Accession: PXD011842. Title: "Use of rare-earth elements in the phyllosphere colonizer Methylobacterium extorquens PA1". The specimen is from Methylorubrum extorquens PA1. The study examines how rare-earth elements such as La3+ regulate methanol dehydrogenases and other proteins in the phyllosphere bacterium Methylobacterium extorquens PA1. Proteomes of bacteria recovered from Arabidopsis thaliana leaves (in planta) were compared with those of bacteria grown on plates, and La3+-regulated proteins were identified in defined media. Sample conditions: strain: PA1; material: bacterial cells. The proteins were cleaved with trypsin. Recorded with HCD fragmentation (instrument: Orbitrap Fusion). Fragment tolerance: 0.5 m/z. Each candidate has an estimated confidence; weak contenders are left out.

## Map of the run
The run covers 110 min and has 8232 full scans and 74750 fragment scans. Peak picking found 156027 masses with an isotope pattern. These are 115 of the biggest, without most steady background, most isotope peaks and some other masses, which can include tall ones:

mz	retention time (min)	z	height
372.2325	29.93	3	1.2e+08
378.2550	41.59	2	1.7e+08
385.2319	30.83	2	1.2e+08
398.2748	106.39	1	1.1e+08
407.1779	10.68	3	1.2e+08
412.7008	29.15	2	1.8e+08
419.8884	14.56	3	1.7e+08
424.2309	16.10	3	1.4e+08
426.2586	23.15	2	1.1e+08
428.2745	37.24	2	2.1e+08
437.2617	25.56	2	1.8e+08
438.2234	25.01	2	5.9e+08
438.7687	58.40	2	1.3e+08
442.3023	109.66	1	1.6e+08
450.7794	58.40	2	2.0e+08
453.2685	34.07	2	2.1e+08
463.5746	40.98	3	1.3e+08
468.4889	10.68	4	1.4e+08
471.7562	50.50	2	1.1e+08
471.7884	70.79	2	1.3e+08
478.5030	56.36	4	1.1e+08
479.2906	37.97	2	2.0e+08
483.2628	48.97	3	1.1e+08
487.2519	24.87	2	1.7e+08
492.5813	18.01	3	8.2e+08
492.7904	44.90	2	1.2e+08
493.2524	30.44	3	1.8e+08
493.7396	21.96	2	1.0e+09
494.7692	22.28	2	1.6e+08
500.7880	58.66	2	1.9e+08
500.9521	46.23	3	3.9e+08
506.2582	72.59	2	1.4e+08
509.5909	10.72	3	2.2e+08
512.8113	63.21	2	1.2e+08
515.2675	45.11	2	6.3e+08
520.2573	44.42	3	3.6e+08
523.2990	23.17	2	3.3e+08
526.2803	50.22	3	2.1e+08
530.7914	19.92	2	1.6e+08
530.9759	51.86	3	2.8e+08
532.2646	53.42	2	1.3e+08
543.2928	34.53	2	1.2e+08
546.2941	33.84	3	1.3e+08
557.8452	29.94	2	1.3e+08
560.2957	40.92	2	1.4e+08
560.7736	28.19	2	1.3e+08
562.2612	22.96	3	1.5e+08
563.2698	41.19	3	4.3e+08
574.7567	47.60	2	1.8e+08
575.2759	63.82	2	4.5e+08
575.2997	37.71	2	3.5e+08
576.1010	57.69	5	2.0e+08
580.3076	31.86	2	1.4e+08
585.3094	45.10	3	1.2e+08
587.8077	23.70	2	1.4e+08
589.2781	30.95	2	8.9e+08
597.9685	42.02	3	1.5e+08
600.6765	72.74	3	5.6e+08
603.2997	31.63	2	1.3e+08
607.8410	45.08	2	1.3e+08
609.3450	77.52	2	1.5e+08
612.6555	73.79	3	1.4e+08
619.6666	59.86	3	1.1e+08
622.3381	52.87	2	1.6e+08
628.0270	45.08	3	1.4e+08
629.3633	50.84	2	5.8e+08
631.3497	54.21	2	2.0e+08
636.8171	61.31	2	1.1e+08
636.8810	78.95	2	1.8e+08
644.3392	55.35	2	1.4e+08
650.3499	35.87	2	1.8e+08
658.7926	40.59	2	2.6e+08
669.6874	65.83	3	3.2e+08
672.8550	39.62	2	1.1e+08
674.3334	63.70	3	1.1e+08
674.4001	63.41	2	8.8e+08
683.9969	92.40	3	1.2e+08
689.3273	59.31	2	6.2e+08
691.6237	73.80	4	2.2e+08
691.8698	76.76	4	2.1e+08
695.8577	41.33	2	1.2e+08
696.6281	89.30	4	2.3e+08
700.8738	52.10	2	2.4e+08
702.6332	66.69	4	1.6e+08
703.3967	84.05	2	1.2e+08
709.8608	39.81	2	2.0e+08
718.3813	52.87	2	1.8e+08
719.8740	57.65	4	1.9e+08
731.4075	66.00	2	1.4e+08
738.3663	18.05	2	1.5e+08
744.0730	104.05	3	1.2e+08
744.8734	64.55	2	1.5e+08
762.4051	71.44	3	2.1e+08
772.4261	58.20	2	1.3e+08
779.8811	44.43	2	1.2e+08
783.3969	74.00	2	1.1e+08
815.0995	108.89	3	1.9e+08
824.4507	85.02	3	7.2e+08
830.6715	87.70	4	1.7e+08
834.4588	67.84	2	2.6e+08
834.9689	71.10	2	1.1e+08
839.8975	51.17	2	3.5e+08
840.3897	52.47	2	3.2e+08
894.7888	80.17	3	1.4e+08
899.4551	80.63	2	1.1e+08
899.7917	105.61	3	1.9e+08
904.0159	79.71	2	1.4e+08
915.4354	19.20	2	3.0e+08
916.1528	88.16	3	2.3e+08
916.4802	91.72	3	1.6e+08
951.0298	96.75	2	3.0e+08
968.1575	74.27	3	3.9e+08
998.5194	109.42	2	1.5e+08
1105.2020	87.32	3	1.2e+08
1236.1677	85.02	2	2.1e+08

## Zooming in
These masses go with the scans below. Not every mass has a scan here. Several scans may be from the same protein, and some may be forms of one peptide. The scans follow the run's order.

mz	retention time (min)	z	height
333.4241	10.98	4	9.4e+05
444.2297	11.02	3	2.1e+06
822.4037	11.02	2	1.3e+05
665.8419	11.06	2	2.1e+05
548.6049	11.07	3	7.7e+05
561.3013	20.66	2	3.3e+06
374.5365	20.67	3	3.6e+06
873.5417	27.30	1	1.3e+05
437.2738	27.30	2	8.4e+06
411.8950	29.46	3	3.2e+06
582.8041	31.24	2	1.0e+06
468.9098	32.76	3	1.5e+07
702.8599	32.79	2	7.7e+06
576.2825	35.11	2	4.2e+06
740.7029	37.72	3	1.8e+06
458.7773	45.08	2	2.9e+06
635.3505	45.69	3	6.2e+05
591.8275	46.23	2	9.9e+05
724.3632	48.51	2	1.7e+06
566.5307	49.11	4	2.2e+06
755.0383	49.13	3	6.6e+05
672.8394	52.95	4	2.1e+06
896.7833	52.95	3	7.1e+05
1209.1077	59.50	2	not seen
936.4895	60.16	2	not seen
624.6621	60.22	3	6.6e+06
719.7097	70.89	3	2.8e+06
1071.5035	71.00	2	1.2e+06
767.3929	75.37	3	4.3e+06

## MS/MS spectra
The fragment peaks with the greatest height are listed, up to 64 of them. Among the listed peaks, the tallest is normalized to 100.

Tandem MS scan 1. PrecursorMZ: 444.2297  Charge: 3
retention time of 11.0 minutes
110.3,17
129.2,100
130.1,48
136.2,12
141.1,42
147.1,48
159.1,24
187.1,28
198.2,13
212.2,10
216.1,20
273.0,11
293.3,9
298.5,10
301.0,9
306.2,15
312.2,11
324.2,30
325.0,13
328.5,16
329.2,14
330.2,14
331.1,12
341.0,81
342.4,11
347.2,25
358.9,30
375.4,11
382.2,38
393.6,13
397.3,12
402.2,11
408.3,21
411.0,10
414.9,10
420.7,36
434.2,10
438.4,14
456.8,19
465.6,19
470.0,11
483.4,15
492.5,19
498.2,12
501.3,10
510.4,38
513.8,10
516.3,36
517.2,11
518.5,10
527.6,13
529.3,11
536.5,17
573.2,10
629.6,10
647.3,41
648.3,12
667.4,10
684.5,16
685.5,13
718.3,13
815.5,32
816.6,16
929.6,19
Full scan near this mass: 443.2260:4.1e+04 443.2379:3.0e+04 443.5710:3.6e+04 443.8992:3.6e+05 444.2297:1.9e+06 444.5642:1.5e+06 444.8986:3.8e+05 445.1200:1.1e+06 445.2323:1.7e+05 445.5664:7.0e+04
Best match: ADSKNPAHYSIK
P(correct): 0.99
From: PepSY domain-containing protein (KEC54_22350, A0AAX3WCC1, Methylorubrum extorquens)
Peak assignments: 110.3 immonium H, 129.2 y(1)-H2O, 136.2 immonium Y, 147.1 y(1), 159.1 a(2), 187.1 b(2), 324.2 y(5)++, 329.2 b(9)+++ or y(3)-H2O, 347.2 y(3), 382.2 y(10)+++, 402.2 b(4), 408.3 y(7)++, 420.7 y(11)+++, 438.4 precursor-H2O+++, 465.6 y(8)++, 498.2 b(5)-H2O, 510.4 y(4), 516.3 b(5), 517.2 b(5) isotope, 529.3 y(9)++, 536.5 b(10)++, 647.3 y(5), 648.3 y(5) isotope, 815.5 y(7), 816.6 y(7) isotope, 929.6 y(8)

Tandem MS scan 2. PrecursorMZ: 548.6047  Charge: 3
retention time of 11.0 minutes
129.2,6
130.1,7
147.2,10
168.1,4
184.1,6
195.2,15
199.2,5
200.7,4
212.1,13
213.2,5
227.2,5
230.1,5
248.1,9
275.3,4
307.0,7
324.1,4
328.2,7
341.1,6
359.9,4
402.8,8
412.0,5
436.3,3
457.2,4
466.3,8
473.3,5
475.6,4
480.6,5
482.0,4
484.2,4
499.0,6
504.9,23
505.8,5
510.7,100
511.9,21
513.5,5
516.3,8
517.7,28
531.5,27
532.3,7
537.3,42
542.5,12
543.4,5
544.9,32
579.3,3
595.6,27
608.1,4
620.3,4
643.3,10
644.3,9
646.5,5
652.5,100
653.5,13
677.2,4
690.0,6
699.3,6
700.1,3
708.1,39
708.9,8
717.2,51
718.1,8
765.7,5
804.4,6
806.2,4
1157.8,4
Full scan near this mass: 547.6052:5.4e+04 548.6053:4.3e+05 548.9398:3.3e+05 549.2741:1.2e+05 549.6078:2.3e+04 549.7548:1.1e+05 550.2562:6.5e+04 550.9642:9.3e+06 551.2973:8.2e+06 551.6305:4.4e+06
Best match: NPENTGRAPSATEATK
P(correct): 0.99
From: PepSY domain-containing protein (KEC54_22350, A0AAX3WCC1, Methylorubrum extorquens)
Peak assignments: 129.2 y(1)-H2O, 130.1 y(1)-NH3, 147.2 y(1), 184.1 a(2), 195.2 b(2)-NH3, 212.1 b(2), 230.1 y(2)-H2O, 248.1 y(2), 324.1 b(3)-NH3, 341.1 b(3), 402.8 y(8)++, 510.7 y(15)+++, 516.3 y(10)++, 544.9 y(11)++, 595.6 y(12)++, 620.3 y(6), 643.3 y(13)-H2O++, 652.5 y(13)++, 717.2 y(14)++, 765.7 y(15)++, 804.4 y(8)

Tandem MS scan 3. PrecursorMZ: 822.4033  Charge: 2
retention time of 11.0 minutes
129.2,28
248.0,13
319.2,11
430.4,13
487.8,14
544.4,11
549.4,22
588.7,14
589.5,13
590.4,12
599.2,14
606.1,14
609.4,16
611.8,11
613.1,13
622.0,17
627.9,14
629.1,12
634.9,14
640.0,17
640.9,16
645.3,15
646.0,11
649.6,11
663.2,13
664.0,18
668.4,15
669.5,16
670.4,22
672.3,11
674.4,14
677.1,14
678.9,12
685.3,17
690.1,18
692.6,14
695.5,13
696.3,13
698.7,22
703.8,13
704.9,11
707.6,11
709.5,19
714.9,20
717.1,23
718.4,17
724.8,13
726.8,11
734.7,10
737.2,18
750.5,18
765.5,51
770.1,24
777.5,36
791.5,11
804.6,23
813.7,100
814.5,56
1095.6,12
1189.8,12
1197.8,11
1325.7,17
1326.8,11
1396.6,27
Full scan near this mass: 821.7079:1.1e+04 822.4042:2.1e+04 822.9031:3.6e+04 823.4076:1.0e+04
Same neutral mass as scan 2, in a different charge state and at about the same time. Recurring here: that scan's y(2), y(8), y(14)++ and y(15)++.
Best match: NPENTGRAPSATEATK
P(correct): 0.99
From: PepSY domain-containing protein (KEC54_22350, A0AAX3WCC1, Methylorubrum extorquens)
Peak assignments: 129.2 y(1)-H2O, 248.0 y(2), 319.2 y(3), 549.4 y(5), 613.1 b(6), 707.6 y(7), 717.1 y(14)++, 765.5 y(15)++, 804.6 y(8), 813.7 precursor-H2O++, 1095.6 b(11), 1189.8 y(12), 1325.7 b(13), 1326.8 b(13) isotope, 1396.6 b(14)

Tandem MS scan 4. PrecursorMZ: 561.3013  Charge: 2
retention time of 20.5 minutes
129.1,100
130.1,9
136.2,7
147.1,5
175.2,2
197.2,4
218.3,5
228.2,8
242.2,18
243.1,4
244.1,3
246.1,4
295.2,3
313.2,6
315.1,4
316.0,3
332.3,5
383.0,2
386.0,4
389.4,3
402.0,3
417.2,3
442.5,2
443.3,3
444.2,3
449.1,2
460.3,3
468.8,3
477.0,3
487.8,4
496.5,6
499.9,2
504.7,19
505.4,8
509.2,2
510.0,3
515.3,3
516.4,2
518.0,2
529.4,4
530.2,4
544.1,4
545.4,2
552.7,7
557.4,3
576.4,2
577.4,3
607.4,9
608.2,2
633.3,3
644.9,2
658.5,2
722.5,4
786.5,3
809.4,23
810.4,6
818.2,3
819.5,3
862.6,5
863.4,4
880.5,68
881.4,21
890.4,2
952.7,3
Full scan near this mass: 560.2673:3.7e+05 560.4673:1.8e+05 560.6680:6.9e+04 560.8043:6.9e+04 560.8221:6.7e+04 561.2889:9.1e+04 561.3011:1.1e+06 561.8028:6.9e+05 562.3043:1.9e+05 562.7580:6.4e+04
Best match: LKASDFQNAK
P(correct): 0.99
From: PepSY domain-containing protein (KEC54_22350, A0AAX3WCC1, Methylorubrum extorquens)
Peak assignments: 129.1 y(1)-H2O, 147.1 y(1), 218.3 y(2), 242.2 b(2), 313.2 b(3), 332.3 y(3), 443.3 y(4)-NH3, 460.3 y(4), 504.7 y(9)++, 515.3 b(5), 607.4 y(5), 608.2 y(5) isotope, 809.4 y(7), 810.4 y(7) isotope, 880.5 y(8), 881.4 y(8) isotope

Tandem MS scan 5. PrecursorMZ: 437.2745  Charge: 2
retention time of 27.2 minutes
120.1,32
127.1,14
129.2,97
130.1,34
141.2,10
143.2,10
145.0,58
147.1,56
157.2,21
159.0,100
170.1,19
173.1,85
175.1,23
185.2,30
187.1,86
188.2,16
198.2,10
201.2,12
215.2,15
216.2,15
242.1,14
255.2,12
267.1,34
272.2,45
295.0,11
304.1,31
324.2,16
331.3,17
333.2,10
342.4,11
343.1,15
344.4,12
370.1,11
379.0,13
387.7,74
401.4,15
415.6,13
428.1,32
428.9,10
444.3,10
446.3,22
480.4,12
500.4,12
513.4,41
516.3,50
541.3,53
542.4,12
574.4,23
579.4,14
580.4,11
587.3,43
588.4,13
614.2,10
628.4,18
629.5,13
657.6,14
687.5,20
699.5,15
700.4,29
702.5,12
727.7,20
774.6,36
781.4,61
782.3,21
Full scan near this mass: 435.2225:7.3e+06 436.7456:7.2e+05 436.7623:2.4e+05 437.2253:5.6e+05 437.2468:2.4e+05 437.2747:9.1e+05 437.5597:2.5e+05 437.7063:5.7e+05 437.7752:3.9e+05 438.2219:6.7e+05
Best match: VSLKDAIK
P(correct): 0.99
From: PepSY domain-containing protein (KEC54_22350, A0AAX3WCC1, Methylorubrum extorquens)
Peak assignments: 129.2 y(1)-H2O, 147.1 y(1), 159.0 a(2), 187.1 b(2), 272.2 a(3), 331.3 y(3), 344.4 y(6)++, 387.7 y(7)++, 428.1 precursor-H2O++, 446.3 y(4), 574.4 y(5), 687.5 y(6), 774.6 y(7)

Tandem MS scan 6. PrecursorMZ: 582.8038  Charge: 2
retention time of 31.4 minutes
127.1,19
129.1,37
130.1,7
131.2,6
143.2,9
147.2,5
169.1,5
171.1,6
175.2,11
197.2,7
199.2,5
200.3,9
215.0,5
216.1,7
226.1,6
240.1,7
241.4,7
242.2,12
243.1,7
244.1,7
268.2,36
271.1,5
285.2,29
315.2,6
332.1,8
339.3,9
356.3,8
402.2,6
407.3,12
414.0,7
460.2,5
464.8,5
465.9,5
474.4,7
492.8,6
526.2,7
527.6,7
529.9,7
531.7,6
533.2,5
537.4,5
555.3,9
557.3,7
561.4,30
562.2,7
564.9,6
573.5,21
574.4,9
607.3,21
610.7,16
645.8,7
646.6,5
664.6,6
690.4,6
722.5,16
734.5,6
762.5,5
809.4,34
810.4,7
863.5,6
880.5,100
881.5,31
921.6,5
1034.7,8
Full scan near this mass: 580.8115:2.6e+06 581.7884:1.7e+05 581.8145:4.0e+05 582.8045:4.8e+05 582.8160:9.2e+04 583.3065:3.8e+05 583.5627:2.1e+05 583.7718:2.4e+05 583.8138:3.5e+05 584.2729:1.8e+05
Relative to scan 4, the neutral mass is about 43.01 Da heavier. Shared peaks include that scan's y(1), y(3), y(4), y(5), y(7) and y(8). Moved by the same mass: scan 4's b(2) to 285.2, b(3) to 356.3.
Best match: LK[+43.0058]ASDFQNAK
P(correct): 0.85
From: PepSY domain-containing protein (KEC54_22350, A0AAX3WCC1, Methylorubrum extorquens)
Peak assignments: 129.1 y(1)-H2O, 147.2 y(1), 268.2 b(2)-NH3, 285.2 b(2), 315.2 y(3)-NH3, 332.1 y(3), 339.3 b(3)-NH3, 356.3 b(3), 460.2 y(4), 607.3 y(5), 722.5 y(6), 809.4 y(7), 810.4 y(7) isotope, 863.5 y(8)-NH3, 880.5 y(8), 881.5 y(8) isotope

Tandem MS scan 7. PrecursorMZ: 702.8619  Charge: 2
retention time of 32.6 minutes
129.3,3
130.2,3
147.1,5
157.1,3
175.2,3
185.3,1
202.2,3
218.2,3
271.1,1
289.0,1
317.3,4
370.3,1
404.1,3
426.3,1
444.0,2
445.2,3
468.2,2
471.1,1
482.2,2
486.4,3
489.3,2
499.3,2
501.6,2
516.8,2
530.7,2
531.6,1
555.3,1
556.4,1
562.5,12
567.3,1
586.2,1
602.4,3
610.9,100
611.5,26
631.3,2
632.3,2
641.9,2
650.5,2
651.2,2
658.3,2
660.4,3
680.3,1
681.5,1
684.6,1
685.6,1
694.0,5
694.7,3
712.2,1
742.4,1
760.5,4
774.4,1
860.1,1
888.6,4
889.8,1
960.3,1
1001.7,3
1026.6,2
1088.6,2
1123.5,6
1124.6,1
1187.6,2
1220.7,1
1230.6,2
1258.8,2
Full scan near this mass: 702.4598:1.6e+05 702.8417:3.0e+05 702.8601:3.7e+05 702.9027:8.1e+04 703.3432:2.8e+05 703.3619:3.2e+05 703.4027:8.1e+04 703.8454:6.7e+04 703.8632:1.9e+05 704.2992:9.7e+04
Best match: SNSDLKEWQVAK
P(correct): 0.99
From: PepSY domain-containing protein (KEC54_22350, A0AAX3WCC1, Methylorubrum extorquens)
Peak assignments: 129.3 y(1)-H2O, 147.1 y(1), 202.2 b(2), 218.2 y(2), 317.3 y(3), 404.1 b(4), 602.4 y(10)++, 631.3 y(5), 650.5 y(11)-H2O++, 694.0 precursor-H2O++, 760.5 y(6), 888.6 y(7), 1001.7 y(8), 1088.6 b(9), 1187.6 b(10)

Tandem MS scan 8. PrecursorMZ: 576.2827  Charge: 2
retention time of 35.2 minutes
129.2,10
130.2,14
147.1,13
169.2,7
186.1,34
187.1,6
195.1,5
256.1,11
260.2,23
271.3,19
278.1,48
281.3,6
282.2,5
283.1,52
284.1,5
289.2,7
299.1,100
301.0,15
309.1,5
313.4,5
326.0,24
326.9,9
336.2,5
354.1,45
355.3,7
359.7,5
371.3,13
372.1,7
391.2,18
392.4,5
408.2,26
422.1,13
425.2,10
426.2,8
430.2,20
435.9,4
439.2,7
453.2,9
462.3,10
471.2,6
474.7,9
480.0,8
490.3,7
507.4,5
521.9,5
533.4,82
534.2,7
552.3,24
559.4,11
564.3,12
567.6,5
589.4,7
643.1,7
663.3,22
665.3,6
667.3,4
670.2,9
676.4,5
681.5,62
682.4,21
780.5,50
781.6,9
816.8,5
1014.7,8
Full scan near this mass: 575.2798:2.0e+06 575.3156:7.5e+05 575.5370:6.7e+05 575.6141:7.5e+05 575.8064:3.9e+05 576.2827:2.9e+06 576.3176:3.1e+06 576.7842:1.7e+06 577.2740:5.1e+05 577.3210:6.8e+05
Best match: EGNAVEYEIK
P(correct): 0.99
From: PepSY domain-containing protein (KEC54_22350, A0AAX3WCC1, Methylorubrum extorquens)
Peak assignments: 129.2 y(1)-H2O, 130.2 y(1)-NH3, 147.1 y(1), 169.2 b(2)-H2O, 187.1 b(2), 260.2 y(2), 283.1 b(3)-H2O, 301.0 b(3), 354.1 b(4)-H2O, 371.3 y(3)-H2O, 453.2 b(5)-H2O, 471.2 b(5), 552.3 y(4), 663.3 y(5)-H2O, 681.5 y(5), 682.4 y(5) isotope, 780.5 y(6), 781.6 y(6) isotope

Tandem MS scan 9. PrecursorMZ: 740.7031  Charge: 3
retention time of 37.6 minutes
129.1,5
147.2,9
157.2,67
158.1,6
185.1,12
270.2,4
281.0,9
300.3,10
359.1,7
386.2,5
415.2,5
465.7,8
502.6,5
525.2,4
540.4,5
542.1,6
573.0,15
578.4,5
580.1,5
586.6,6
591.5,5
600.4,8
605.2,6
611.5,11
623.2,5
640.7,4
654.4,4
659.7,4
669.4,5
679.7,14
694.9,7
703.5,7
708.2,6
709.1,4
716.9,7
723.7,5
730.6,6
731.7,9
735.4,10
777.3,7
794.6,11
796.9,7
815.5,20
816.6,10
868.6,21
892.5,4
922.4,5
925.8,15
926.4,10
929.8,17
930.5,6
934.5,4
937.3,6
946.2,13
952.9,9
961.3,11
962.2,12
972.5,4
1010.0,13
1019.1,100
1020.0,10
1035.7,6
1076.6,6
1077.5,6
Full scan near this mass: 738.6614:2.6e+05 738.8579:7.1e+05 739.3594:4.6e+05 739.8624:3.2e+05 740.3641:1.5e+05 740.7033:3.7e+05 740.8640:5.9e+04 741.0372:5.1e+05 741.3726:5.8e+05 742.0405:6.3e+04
Against scan 1, the neutral mass is about 889.42 Da heavier. Shared peaks include scan 1's y(1) and y(7). Shifted by that mass: scan 1's b(2) to 1076.6 (b(10) here).
Best match: AIDADFEKADSKNPAHYSIK
P(correct): 0.99
From: PepSY domain-containing protein (KEC54_22350, A0AAX3WCC1, Methylorubrum extorquens)
Peak assignments: 129.1 y(1)-H2O, 147.2 y(1), 157.2 a(2), 185.1 b(2), 300.3 b(3), 573.0 y(10)++, 679.7 y(18)+++, 703.5 b(13)++, 794.6 y(14)++, 815.5 y(7), 816.6 y(7) isotope, 925.8 y(16)++, 961.3 y(17)++, 1076.6 b(10)

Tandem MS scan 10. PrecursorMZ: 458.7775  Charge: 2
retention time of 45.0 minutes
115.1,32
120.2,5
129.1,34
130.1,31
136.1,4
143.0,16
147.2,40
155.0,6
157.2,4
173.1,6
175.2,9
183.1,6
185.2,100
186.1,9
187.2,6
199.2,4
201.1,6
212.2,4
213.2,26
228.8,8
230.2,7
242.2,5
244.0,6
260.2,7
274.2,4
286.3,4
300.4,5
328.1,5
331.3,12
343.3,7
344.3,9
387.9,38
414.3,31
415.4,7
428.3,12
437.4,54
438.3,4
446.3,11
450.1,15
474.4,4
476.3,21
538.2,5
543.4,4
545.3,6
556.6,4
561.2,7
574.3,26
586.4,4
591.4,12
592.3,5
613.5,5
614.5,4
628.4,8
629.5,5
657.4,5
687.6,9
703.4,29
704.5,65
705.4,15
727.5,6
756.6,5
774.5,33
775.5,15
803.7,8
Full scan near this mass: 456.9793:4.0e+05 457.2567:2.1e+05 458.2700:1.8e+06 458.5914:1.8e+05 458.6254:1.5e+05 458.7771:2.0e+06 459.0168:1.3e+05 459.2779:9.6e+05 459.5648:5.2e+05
Compared with scan 5, the neutral mass is about 43.01 Da heavier. Recurring here: scan 5's y(1), y(3), y(4), y(5), y(6), y(6)++, y(7) and y(7)++. Shifted by that mass: that scan's b(2) to 230.2.
Best match: [+43.0058]-VSLKDAIK
P(correct): 0.90
From: PepSY domain-containing protein (KEC54_22350, A0AAX3WCC1, Methylorubrum extorquens)
Peak assignments: 115.1 a(1), 129.1 y(1)-H2O, 143.0 b(1), 147.2 y(1), 212.2 b(2)-H2O, 230.2 b(2), 242.2 y(2)-H2O, 260.2 y(2), 331.3 y(3), 343.3 b(3), 344.3 y(6)++, 387.9 y(7)++, 428.3 y(4)-H2O, 446.3 y(4), 450.1 precursor-H2O++, 574.3 y(5), 586.4 b(5), 657.4 b(6), 687.6 y(6), 756.6 y(7)-H2O, 774.5 y(7), 775.5 y(7) isotope

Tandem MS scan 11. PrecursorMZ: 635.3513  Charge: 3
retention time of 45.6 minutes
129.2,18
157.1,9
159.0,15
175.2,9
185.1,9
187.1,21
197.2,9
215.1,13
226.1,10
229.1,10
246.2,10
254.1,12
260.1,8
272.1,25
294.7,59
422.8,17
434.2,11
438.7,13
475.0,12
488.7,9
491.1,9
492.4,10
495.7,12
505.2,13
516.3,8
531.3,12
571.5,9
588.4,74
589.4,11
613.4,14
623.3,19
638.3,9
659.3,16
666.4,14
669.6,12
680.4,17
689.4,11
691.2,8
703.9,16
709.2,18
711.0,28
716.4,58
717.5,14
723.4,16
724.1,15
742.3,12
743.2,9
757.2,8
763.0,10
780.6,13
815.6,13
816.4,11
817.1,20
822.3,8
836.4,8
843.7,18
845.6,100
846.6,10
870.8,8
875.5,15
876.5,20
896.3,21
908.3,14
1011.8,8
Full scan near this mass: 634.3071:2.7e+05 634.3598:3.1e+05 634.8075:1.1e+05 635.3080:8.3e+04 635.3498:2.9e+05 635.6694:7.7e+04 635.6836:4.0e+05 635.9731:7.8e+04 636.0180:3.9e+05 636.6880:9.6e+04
Best match: ITGPDGRPVPVVGAPSASAR
P(correct): 0.99
From: Metallophosphoesterase (KEC54_16550, A0AAX3WBZ2, Methylorubrum extorquens)
Peak assignments: 175.2 y(1), 187.1 a(2), 197.2 b(2)-H2O, 215.1 b(2), 246.2 y(2), 254.1 b(3)-H2O, 272.1 b(3), 294.7 y(6)++, 491.1 y(5), 495.7 b(10)++, 588.4 y(6), 589.4 y(6) isotope, 623.3 b(13)++, 659.3 y(7), 680.4 b(7)-NH3, 711.0 y(15)++, 716.4 y(8), 717.5 y(8) isotope, 815.6 y(9), 817.1 y(17)++, 845.6 y(18)++, 875.5 b(9)-H2O, 876.5 b(9)-NH3, 896.3 y(19)++

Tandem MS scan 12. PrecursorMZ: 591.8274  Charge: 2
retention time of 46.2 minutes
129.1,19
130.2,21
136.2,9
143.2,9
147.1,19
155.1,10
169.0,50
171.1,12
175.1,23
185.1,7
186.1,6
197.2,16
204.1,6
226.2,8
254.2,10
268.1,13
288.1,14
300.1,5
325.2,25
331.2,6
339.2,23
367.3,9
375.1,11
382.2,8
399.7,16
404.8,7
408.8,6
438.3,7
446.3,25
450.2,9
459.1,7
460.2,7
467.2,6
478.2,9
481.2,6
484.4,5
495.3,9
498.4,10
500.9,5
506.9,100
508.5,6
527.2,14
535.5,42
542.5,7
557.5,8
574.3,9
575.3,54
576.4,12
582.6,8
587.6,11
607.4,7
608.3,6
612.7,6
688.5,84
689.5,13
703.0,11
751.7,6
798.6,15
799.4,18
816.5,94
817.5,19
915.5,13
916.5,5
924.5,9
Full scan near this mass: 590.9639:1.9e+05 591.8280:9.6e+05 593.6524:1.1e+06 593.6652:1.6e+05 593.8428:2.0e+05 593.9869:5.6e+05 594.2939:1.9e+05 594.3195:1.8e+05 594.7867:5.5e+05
Best match: LGPVQIEAAER
P(correct): 0.99
From: Metallophosphoesterase (KEC54_16550, A0AAX3WBZ2, Methylorubrum extorquens)
Peak assignments: 143.2 a(2), 171.1 b(2), 175.1 y(1), 268.1 b(3), 288.1 y(5)++, 339.2 a(4), 367.3 b(4), 375.1 y(3), 408.8 y(7)++, 446.3 y(4), 467.2 a(5), 478.2 b(5)-NH3, 495.3 b(5), 506.9 y(9)++, 535.5 y(10)++, 575.3 y(5), 576.4 y(5) isotope, 688.5 y(6), 689.5 y(6) isotope, 799.4 y(7)-NH3, 816.5 y(7), 817.5 y(7) isotope, 915.5 y(8), 916.5 y(8) isotope

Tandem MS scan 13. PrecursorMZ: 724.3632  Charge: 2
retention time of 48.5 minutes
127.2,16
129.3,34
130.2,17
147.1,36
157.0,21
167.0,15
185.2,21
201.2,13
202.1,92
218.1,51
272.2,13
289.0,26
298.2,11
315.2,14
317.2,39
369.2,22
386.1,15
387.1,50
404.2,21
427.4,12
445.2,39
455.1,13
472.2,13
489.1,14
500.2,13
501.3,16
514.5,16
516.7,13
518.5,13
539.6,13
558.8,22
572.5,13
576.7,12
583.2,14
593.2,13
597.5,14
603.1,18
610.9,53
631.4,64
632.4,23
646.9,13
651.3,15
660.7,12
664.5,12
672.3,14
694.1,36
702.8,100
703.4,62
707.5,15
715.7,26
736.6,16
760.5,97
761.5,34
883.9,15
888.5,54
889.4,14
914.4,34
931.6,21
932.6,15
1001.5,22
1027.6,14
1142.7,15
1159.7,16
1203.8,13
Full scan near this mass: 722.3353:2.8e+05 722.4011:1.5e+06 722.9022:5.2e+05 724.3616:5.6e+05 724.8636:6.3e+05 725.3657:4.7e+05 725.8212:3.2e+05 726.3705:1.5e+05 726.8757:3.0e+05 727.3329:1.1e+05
Relative to scan 7, the neutral mass is about 43.00 Da heavier. The peaks in common include scan 7's b(2), b(4), y(1), y(2), y(3), y(5) and y(6). Shifted by that mass: that scan's y(7) to 931.6.
Best match: SNSDLK[+43.0058]EWQVAK
P(correct): 0.90
From: PepSY domain-containing protein (KEC54_22350, A0AAX3WCC1, Methylorubrum extorquens)
Peak assignments: 147.1 y(1), 202.1 b(2), 218.1 y(2), 289.0 b(3), 317.2 y(3), 386.1 b(4)-H2O, 387.1 b(4)-NH3, 404.2 b(4), 445.2 y(4), 500.2 b(5)-NH3, 631.4 y(5), 632.4 y(5) isotope, 651.3 b(11)++, 760.5 y(6), 761.5 y(6) isotope, 931.6 y(7), 932.6 y(7) isotope, 1027.6 y(8)-NH3, 1159.7 y(9)

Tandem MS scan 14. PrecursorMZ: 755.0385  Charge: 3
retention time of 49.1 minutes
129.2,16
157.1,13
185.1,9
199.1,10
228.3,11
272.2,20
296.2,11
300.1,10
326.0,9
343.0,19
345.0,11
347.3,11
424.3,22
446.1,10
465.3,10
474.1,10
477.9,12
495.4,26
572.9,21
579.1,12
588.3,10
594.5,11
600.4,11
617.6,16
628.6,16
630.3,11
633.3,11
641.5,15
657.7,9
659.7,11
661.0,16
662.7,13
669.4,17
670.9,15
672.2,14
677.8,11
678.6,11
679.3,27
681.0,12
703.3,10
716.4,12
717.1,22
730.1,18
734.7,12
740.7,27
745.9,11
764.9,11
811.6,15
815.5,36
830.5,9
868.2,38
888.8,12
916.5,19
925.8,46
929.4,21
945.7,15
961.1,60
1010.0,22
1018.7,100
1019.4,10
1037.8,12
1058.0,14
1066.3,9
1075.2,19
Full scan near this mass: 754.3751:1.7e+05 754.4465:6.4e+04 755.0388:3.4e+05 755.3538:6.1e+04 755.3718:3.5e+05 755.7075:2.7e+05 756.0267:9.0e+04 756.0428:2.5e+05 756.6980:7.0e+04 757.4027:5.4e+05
Compared with scan 9, the neutral mass is about 43.01 Da heavier. Recurring here: that scan's y(7), y(10)++, y(16)++ and y(17)++. Moved by the same mass: that scan's b(3) to 343.0.
Best match: [+43.0058]-AIDADFEKADSKNPAHYSIK
P(correct): 0.50
From: PepSY domain-containing protein (KEC54_22350, A0AAX3WCC1, Methylorubrum extorquens), if the peptide is right
Peak assignments: 343.0 b(3), 347.3 y(3), 465.3 y(8)++, 572.9 y(10)++, 630.3 y(11)++ or y(5)-NH3, 730.1 y(13)++, 815.5 y(7), 868.2 y(15)++, 925.8 y(16)++, 929.4 y(8), 961.1 y(17)++, 1018.7 y(18)++, 1075.2 y(19)++

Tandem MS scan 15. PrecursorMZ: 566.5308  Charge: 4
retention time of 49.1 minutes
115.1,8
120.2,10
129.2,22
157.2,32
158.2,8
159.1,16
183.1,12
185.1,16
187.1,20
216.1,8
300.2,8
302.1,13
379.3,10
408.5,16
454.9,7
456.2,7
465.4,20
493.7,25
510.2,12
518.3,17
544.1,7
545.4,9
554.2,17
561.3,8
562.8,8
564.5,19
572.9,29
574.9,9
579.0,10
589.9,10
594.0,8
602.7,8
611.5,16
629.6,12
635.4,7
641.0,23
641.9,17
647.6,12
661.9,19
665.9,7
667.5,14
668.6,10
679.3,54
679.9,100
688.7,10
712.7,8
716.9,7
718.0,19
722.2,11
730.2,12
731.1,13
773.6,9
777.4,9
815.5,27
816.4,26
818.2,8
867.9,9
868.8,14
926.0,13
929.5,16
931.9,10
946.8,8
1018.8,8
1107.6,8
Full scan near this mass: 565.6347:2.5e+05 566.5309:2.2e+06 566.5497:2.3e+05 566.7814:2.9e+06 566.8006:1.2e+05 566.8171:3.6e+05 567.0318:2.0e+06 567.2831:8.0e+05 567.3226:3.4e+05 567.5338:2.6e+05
Best match: AIDADFEK[+43.0058]ADSKNPAHYSIK
P(correct): 0.30
Alternatives: [+43.0058]-AIDADFEKADSKNPAHYSIK (0.05)
From: PepSY domain-containing protein (KEC54_22350, A0AAX3WCC1, Methylorubrum extorquens), if the peptide is right
Peak assignments (best match): 120.2 immonium F, 157.2 a(2), 185.1 b(2), 300.2 b(3), 408.5 y(7)++, 465.4 y(8)++, 510.2 y(4), 572.9 y(10)++, 647.6 y(5), 665.9 y(12)++, 773.6 b(14)++, 815.5 y(7), 929.5 y(8), 946.8 y(16)++

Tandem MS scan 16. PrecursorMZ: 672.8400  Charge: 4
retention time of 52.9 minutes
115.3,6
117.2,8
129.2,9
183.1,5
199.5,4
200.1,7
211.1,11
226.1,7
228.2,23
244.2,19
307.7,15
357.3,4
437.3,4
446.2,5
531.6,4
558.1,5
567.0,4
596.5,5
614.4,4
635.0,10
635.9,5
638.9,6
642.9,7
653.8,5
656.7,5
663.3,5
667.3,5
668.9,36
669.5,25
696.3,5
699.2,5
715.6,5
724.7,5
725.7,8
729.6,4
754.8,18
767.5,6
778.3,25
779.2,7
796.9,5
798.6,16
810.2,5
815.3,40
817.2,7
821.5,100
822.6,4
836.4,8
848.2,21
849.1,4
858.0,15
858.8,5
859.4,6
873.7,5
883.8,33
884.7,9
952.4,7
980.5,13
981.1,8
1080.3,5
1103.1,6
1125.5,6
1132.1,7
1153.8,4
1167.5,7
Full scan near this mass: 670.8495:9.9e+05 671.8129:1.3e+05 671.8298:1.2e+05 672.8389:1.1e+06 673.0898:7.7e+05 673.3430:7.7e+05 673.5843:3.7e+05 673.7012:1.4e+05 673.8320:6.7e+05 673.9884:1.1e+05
Best match: VQEASDVGHAVSGDPAQVVLDAPRDR
P(correct): 0.99
From: Uncharacterized protein (TK0001_4873, A0A2N9AVZ1, Methylorubrum extorquens)
Peak assignments: 200.1 a(2), 211.1 b(2)-NH3, 228.2 b(2), 307.7 y(5)++, 357.3 b(3), 446.2 y(3), 614.4 y(5), 635.0 y(18)+++, 754.8 y(14)++ or y(22)+++, 778.3 y(23)+++, 798.6 y(15)++, 815.3 y(24)-H2O+++, 821.5 y(24)+++, 848.2 y(16)++, 858.0 y(25)-H2O+++, 883.8 y(17)++, 980.5 y(19)++ or b(20)++

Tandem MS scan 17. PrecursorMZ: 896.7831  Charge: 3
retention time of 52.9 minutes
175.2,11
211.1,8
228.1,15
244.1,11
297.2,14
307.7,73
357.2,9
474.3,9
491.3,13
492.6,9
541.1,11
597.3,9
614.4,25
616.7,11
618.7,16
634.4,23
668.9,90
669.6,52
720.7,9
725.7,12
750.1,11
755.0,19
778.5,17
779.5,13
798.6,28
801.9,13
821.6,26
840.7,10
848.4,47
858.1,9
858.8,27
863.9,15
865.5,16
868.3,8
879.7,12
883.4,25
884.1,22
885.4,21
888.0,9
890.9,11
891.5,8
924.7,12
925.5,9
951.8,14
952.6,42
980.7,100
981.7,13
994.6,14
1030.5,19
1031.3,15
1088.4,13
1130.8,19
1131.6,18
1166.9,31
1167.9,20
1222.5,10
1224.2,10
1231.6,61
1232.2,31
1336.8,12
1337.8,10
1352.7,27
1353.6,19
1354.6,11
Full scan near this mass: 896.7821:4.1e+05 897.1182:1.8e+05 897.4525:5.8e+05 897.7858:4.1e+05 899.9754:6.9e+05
Same neutral mass as scan 16, at another charge and at about the same time. The peaks in common include scan 16's b(2), b(3), y(5), y(5)++, y(15)++, y(16)++ and y(17)++.
Best match: VQEASDVGHAVSGDPAQVVLDAPRDR
P(correct): 0.99
From: Uncharacterized protein (TK0001_4873, A0A2N9AVZ1, Methylorubrum extorquens)
Peak assignments: 175.2 y(1), 211.1 b(2)-NH3, 228.1 b(2), 307.7 y(5)++, 357.2 b(3), 597.3 y(5)-NH3, 614.4 y(5), 668.9 y(12)++, 725.7 b(15)++ or y(21)+++, 755.0 y(14)++, 798.6 y(15)++, 848.4 y(16)++, 863.9 y(25)+++, 865.5 b(18)-H2O++, 883.4 y(17)++, 890.9 precursor-H2O+++, 951.8 y(18)++, 980.7 y(19)++ or b(20)++, 994.6 b(10), 1030.5 y(20)++, 1166.9 y(23)++, 1231.6 y(24)++, 1336.8 y(12), 1337.8 y(12) isotope, 1352.7 b(14), 1353.6 b(14) isotope

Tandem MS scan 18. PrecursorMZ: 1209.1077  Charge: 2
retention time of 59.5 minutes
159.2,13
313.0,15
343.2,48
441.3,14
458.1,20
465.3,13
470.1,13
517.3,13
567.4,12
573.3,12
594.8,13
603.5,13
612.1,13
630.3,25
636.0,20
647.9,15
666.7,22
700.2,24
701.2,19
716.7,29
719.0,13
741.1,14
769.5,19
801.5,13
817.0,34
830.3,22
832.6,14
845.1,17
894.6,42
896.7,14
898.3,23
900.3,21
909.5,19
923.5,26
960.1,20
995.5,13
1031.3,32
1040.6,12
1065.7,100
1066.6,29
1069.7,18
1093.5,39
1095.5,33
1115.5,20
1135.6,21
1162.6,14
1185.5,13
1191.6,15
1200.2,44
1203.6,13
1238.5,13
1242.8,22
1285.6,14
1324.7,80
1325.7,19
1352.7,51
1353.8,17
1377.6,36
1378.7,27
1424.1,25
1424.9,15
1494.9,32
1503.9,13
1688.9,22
Relative to scan 17, this peptide measures about 271.13 Da lighter. The peaks in common include that scan's b(14). Moved by the same mass, divided by the ion's charge: scan 17's y(5) to 343.2 (y(3) here), y(12) to 1065.7 (y(10) here), y(20)++ to 894.6 (y(18)++ here), y(23)++ to 1031.3 (y(21)++ here), y(24)++ to 1095.5 (y(22)++ here).
Best match: VQEASDVGHAVSGDPAQVVLDAPR
P(correct): 0.99
From: Uncharacterized protein (TK0001_4873, A0A2N9AVZ1, Methylorubrum extorquens)
Peak assignments: 343.2 y(3), 441.3 y(4)-NH3, 630.3 b(6), 769.5 y(7), 845.1 y(17)++, 894.6 y(18)++, 923.5 b(9), 995.5 y(20)++, 1031.3 y(21)++, 1065.7 y(10), 1066.6 y(10) isotope, 1093.5 b(11), 1095.5 y(22)++, 1162.6 b(12)-H2O or y(11)-H2O, 1200.2 precursor-H2O++, 1324.7 y(13), 1325.7 y(13) isotope, 1352.7 b(14), 1353.8 b(14) isotope, 1494.9 y(15), 1688.9 y(17)

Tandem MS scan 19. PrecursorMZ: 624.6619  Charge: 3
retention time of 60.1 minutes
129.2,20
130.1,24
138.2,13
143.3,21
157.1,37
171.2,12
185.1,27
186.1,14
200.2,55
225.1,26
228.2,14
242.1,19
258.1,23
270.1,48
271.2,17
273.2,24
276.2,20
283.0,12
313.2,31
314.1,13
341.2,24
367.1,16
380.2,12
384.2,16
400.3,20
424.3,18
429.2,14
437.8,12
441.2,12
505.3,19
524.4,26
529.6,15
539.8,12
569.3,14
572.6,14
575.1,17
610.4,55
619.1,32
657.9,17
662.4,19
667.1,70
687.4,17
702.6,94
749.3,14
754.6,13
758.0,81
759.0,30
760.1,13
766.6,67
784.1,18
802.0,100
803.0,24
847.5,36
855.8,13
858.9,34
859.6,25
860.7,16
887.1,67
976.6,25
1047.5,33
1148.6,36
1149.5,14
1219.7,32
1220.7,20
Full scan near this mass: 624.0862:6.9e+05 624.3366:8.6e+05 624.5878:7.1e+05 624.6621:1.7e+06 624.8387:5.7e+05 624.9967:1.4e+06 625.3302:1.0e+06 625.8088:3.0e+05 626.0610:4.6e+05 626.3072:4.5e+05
Best match: VGLAQAIATAEGKAEGEEK
P(correct): 0.99
From: PepSY domain-containing protein (KEC54_22350, A0AAX3WCC1, Methylorubrum extorquens)
Peak assignments: 130.1 y(1)-NH3, 157.1 b(2), 242.1 a(3), 270.1 b(3), 276.2 y(2), 313.2 a(4), 341.2 b(4), 424.3 y(8)++, 524.4 y(10)++, 575.1 y(11)++, 610.4 y(12)++, 619.1 precursor-H2O+++, 657.9 y(13)-H2O++, 662.4 y(6), 667.1 y(13)++, 702.6 y(14)++, 766.6 y(15)++, 802.0 y(16)++, 847.5 y(8), 858.9 y(17)++, 887.1 y(18)++, 1047.5 y(10), 1148.6 y(11), 1149.5 y(11) isotope, 1219.7 y(12), 1220.7 y(12) isotope

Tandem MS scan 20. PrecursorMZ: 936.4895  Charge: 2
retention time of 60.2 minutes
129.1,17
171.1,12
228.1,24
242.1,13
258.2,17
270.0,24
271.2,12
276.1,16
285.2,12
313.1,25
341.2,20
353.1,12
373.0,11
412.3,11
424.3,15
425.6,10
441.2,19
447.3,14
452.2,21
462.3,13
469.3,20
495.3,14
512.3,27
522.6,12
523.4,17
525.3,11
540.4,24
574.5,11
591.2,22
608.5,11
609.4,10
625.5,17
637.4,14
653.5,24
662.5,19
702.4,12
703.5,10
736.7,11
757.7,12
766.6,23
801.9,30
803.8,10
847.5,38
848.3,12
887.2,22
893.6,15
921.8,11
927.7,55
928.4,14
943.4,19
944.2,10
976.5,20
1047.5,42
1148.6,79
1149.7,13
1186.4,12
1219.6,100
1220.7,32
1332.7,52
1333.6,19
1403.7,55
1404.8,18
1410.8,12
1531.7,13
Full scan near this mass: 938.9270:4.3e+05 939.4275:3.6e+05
Same neutral mass as scan 19, in a different charge state and at about the same time. The peaks in common include scan 19's y(8), y(10), y(11), y(12), y(14)++, y(15)++, y(16)++ and y(18)++.
Best match: VGLAQAIATAEGKAEGEEK
P(correct): 0.99
From: PepSY domain-containing protein (KEC54_22350, A0AAX3WCC1, Methylorubrum extorquens)
Peak assignments: 129.1 a(2) or y(1)-H2O, 258.2 y(2)-H2O, 276.1 y(2), 341.2 b(4), 441.2 a(5), 452.2 b(5)-NH3, 462.3 y(4), 469.3 b(5), 512.3 a(6), 523.4 b(6)-NH3, 540.4 b(6), 591.2 y(5), 625.5 a(7), 653.5 b(7), 662.5 y(6), 702.4 y(14)++, 766.6 y(15)++, 801.9 y(16)++, 847.5 y(8), 848.3 y(8) isotope, 887.2 y(18)++, 927.7 precursor-H2O++, 976.5 y(9), 1047.5 y(10), 1148.6 y(11), 1149.7 y(11) isotope, 1219.6 y(12), 1220.7 y(12) isotope, 1332.7 y(13), 1333.6 y(13) isotope, 1403.7 y(14), 1404.8 y(14) isotope, 1410.8 b(15), 1531.7 y(15)

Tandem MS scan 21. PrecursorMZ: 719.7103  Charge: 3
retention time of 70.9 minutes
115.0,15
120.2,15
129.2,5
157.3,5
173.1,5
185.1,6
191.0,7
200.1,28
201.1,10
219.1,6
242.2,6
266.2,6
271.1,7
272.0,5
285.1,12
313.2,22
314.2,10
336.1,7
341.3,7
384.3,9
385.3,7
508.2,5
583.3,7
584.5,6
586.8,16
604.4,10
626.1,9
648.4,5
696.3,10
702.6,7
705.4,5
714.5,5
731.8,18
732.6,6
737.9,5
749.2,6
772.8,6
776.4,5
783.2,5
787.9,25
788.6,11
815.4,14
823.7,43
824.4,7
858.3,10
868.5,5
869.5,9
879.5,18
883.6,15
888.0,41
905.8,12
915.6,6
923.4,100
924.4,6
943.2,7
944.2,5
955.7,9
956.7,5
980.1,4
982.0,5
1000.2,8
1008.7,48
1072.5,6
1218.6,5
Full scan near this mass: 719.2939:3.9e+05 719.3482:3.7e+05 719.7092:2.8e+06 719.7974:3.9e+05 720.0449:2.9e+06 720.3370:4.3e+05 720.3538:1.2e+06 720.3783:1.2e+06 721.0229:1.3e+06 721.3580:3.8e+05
Best match: [+43.0058]-VGLAQAIATAEGKAEGEEKGGK
P(correct): 0.35
From: PepSY domain-containing protein (KEC54_22350, A0AAX3WCC1, Methylorubrum extorquens), if the peptide is right
Peak assignments: 115.0 a(1), 200.1 b(2), 285.1 a(3), 313.2 b(3), 384.3 b(4) or b(8)++, 583.3 b(6), 696.3 b(7), 731.8 y(15)++, 787.9 y(16)++, 815.4 y(8)-H2O, 823.7 y(17)++, 868.5 b(9), 923.4 y(19)++, 1072.5 y(11)-NH3, 1218.6 y(12)

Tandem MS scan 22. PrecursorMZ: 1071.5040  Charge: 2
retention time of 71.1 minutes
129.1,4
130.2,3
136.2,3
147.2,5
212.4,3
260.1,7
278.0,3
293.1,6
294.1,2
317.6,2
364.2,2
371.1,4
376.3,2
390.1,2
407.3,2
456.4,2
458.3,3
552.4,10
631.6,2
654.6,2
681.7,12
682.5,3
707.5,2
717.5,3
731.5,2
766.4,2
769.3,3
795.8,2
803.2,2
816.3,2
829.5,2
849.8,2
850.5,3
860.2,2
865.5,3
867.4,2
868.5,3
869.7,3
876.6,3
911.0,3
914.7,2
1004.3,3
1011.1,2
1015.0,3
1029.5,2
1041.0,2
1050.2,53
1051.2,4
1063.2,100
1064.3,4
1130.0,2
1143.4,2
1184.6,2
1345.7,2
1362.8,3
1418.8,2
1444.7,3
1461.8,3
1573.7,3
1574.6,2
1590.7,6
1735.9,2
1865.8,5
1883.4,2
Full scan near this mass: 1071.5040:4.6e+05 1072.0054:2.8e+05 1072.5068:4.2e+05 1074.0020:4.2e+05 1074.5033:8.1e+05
Compared with scan 8, the neutral mass is about 990.44 Da heavier. The peaks in common include scan 8's y(1) and y(4). Shifted by that mass: scan 8's b(5) to 1461.8 (b(13) here).
Best match: [+43.0058]-AYEAEVEREGNAVEYEIK
P(correct): 0.80
From: PepSY domain-containing protein (KEC54_22350, A0AAX3WCC1, Methylorubrum extorquens), if the peptide is right
Peak assignments: 129.1 y(1)-H2O, 136.2 immonium Y, 147.2 y(1), 278.0 b(2), 407.3 b(3), 552.4 y(4), 654.6 y(11)++, 681.7 y(5) or b(12)++, 1345.7 b(12)-NH3, 1362.8 b(12), 1418.8 y(12)-H2O, 1444.7 b(13)-NH3, 1461.8 b(13), 1573.7 b(14)-NH3, 1574.6 b(14)-NH3 isotope, 1590.7 b(14), 1865.8 b(16)-NH3

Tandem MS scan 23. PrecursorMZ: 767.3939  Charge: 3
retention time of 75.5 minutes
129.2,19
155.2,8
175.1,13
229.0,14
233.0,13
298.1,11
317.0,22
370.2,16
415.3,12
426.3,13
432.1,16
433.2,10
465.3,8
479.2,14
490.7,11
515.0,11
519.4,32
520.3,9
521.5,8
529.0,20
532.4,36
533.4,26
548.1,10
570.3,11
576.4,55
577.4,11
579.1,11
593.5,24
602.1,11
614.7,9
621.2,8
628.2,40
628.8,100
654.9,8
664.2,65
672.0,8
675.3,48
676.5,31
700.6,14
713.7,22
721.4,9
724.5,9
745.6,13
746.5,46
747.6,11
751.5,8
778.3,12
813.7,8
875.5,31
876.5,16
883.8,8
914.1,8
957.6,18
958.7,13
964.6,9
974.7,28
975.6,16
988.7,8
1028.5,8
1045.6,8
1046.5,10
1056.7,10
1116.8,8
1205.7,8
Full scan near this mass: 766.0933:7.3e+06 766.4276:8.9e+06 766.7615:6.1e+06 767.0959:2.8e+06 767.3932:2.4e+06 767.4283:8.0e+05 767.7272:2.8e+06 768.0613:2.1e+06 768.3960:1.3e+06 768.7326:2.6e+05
Best match: RFEVPAEQVQAAVEAVGSDAAR
P(correct): 0.99
From: Uncharacterized protein (TK0001_4873, A0A2N9AVZ1, Methylorubrum extorquens)
Peak assignments: 129.2 a(1), 175.1 y(1), 519.4 y(5), 520.3 y(5) isotope, 529.0 b(9)++, 532.4 b(4), 576.4 y(6), 577.4 y(6) isotope, 628.2 b(11)++, 654.9 b(12)-H2O++, 664.2 b(12)++, 675.3 y(7), 700.6 b(6), 713.7 b(13)++, 746.5 y(8), 747.6 y(8) isotope, 778.3 b(14)++, 813.7 b(15)++, 875.5 y(9), 876.5 y(9) isotope, 957.6 b(8), 958.7 b(8) isotope, 974.7 y(10), 975.6 y(10) isotope, 1045.6 y(11), 1056.7 b(9), 1116.8 y(12)

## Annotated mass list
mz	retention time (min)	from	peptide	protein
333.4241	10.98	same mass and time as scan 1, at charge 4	ADSKNPAHYSIK	PepSY domain-containing protein (A0AAX3WCC1)
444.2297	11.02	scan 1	ADSKNPAHYSIK	PepSY domain-containing protein (A0AAX3WCC1)
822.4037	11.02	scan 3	NPENTGRAPSATEATK	PepSY domain-containing protein (A0AAX3WCC1)
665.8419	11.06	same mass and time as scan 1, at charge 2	ADSKNPAHYSIK	PepSY domain-containing protein (A0AAX3WCC1)
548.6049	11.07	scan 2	NPENTGRAPSATEATK	PepSY domain-containing protein (A0AAX3WCC1)
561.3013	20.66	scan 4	LKASDFQNAK	PepSY domain-containing protein (A0AAX3WCC1)
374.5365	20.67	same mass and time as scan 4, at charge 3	LKASDFQNAK	PepSY domain-containing protein (A0AAX3WCC1)
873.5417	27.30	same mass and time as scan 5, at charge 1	VSLKDAIK	PepSY domain-containing protein (A0AAX3WCC1)
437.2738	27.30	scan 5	VSLKDAIK	PepSY domain-containing protein (A0AAX3WCC1)
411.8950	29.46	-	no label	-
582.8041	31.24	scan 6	LK[+43.0058]ASDFQNAK	PepSY domain-containing protein (A0AAX3WCC1)
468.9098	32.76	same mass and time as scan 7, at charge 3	SNSDLKEWQVAK	PepSY domain-containing protein (A0AAX3WCC1)
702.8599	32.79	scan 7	SNSDLKEWQVAK	PepSY domain-containing protein (A0AAX3WCC1)
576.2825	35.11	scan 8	EGNAVEYEIK	PepSY domain-containing protein (A0AAX3WCC1)
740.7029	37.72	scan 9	AIDADFEKADSKNPAHYSIK	PepSY domain-containing protein (A0AAX3WCC1)
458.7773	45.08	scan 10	[+43.0058]-VSLKDAIK	PepSY domain-containing protein (A0AAX3WCC1)
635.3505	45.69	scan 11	ITGPDGRPVPVVGAPSASAR	Metallophosphoesterase (A0AAX3WBZ2)
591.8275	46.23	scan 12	LGPVQIEAAER	Metallophosphoesterase (A0AAX3WBZ2)
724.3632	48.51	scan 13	SNSDLK[+43.0058]EWQVAK	PepSY domain-containing protein (A0AAX3WCC1)
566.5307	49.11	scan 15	AIDADFEK[+43.0058]ADSKNPAHYSIK (only a guess)	PepSY domain-containing protein (A0AAX3WCC1), if the peptide is right
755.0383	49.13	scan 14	[+43.0058]-AIDADFEKADSKNPAHYSIK (uncertain)	PepSY domain-containing protein (A0AAX3WCC1), if the peptide is right
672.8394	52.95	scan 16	VQEASDVGHAVSGDPAQVVLDAPRDR	Uncharacterized protein (A0A2N9AVZ1)
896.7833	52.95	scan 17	VQEASDVGHAVSGDPAQVVLDAPRDR	Uncharacterized protein (A0A2N9AVZ1)
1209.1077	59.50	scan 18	VQEASDVGHAVSGDPAQVVLDAPR	Uncharacterized protein (A0A2N9AVZ1)
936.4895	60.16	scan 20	VGLAQAIATAEGKAEGEEK	PepSY domain-containing protein (A0AAX3WCC1)
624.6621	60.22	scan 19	VGLAQAIATAEGKAEGEEK	PepSY domain-containing protein (A0AAX3WCC1)
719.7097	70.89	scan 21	[+43.0058]-VGLAQAIATAEGKAEGEEKGGK (only a guess)	PepSY domain-containing protein (A0AAX3WCC1), if the peptide is right
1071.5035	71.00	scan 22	[+43.0058]-AYEAEVEREGNAVEYEIK (uncertain)	PepSY domain-containing protein (A0AAX3WCC1), if the peptide is right
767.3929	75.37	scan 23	RFEVPAEQVQAAVEAVGSDAAR	Uncharacterized protein (A0A2N9AVZ1)

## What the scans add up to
- Scans 1, 2, 3, 4, 5, 6, 7, 8, 9, 10, 13, 19 and 20: 8 peptides of PepSY domain-containing protein (KEC54_22350, A0AAX3WCC1, Methylorubrum extorquens). These scans cover residues 32-59, 63-81, 85-104, 139-156 and 175-184 of its 205 residues. Scans 14, 15, 21 and 22 may belong here too.
- Scans 11 and 12: 2 peptides of Metallophosphoesterase (KEC54_16550, A0AAX3WBZ2, Methylorubrum extorquens). These scans cover residues 158-168 and 232-251 of its 315 residues.
- Scans 16, 17, 18 and 23: 3 peptides of Uncharacterized protein (TK0001_4873, A0A2N9AVZ1, Methylorubrum extorquens). These scans cover residues 2-27 and 33-54 of its 71 residues.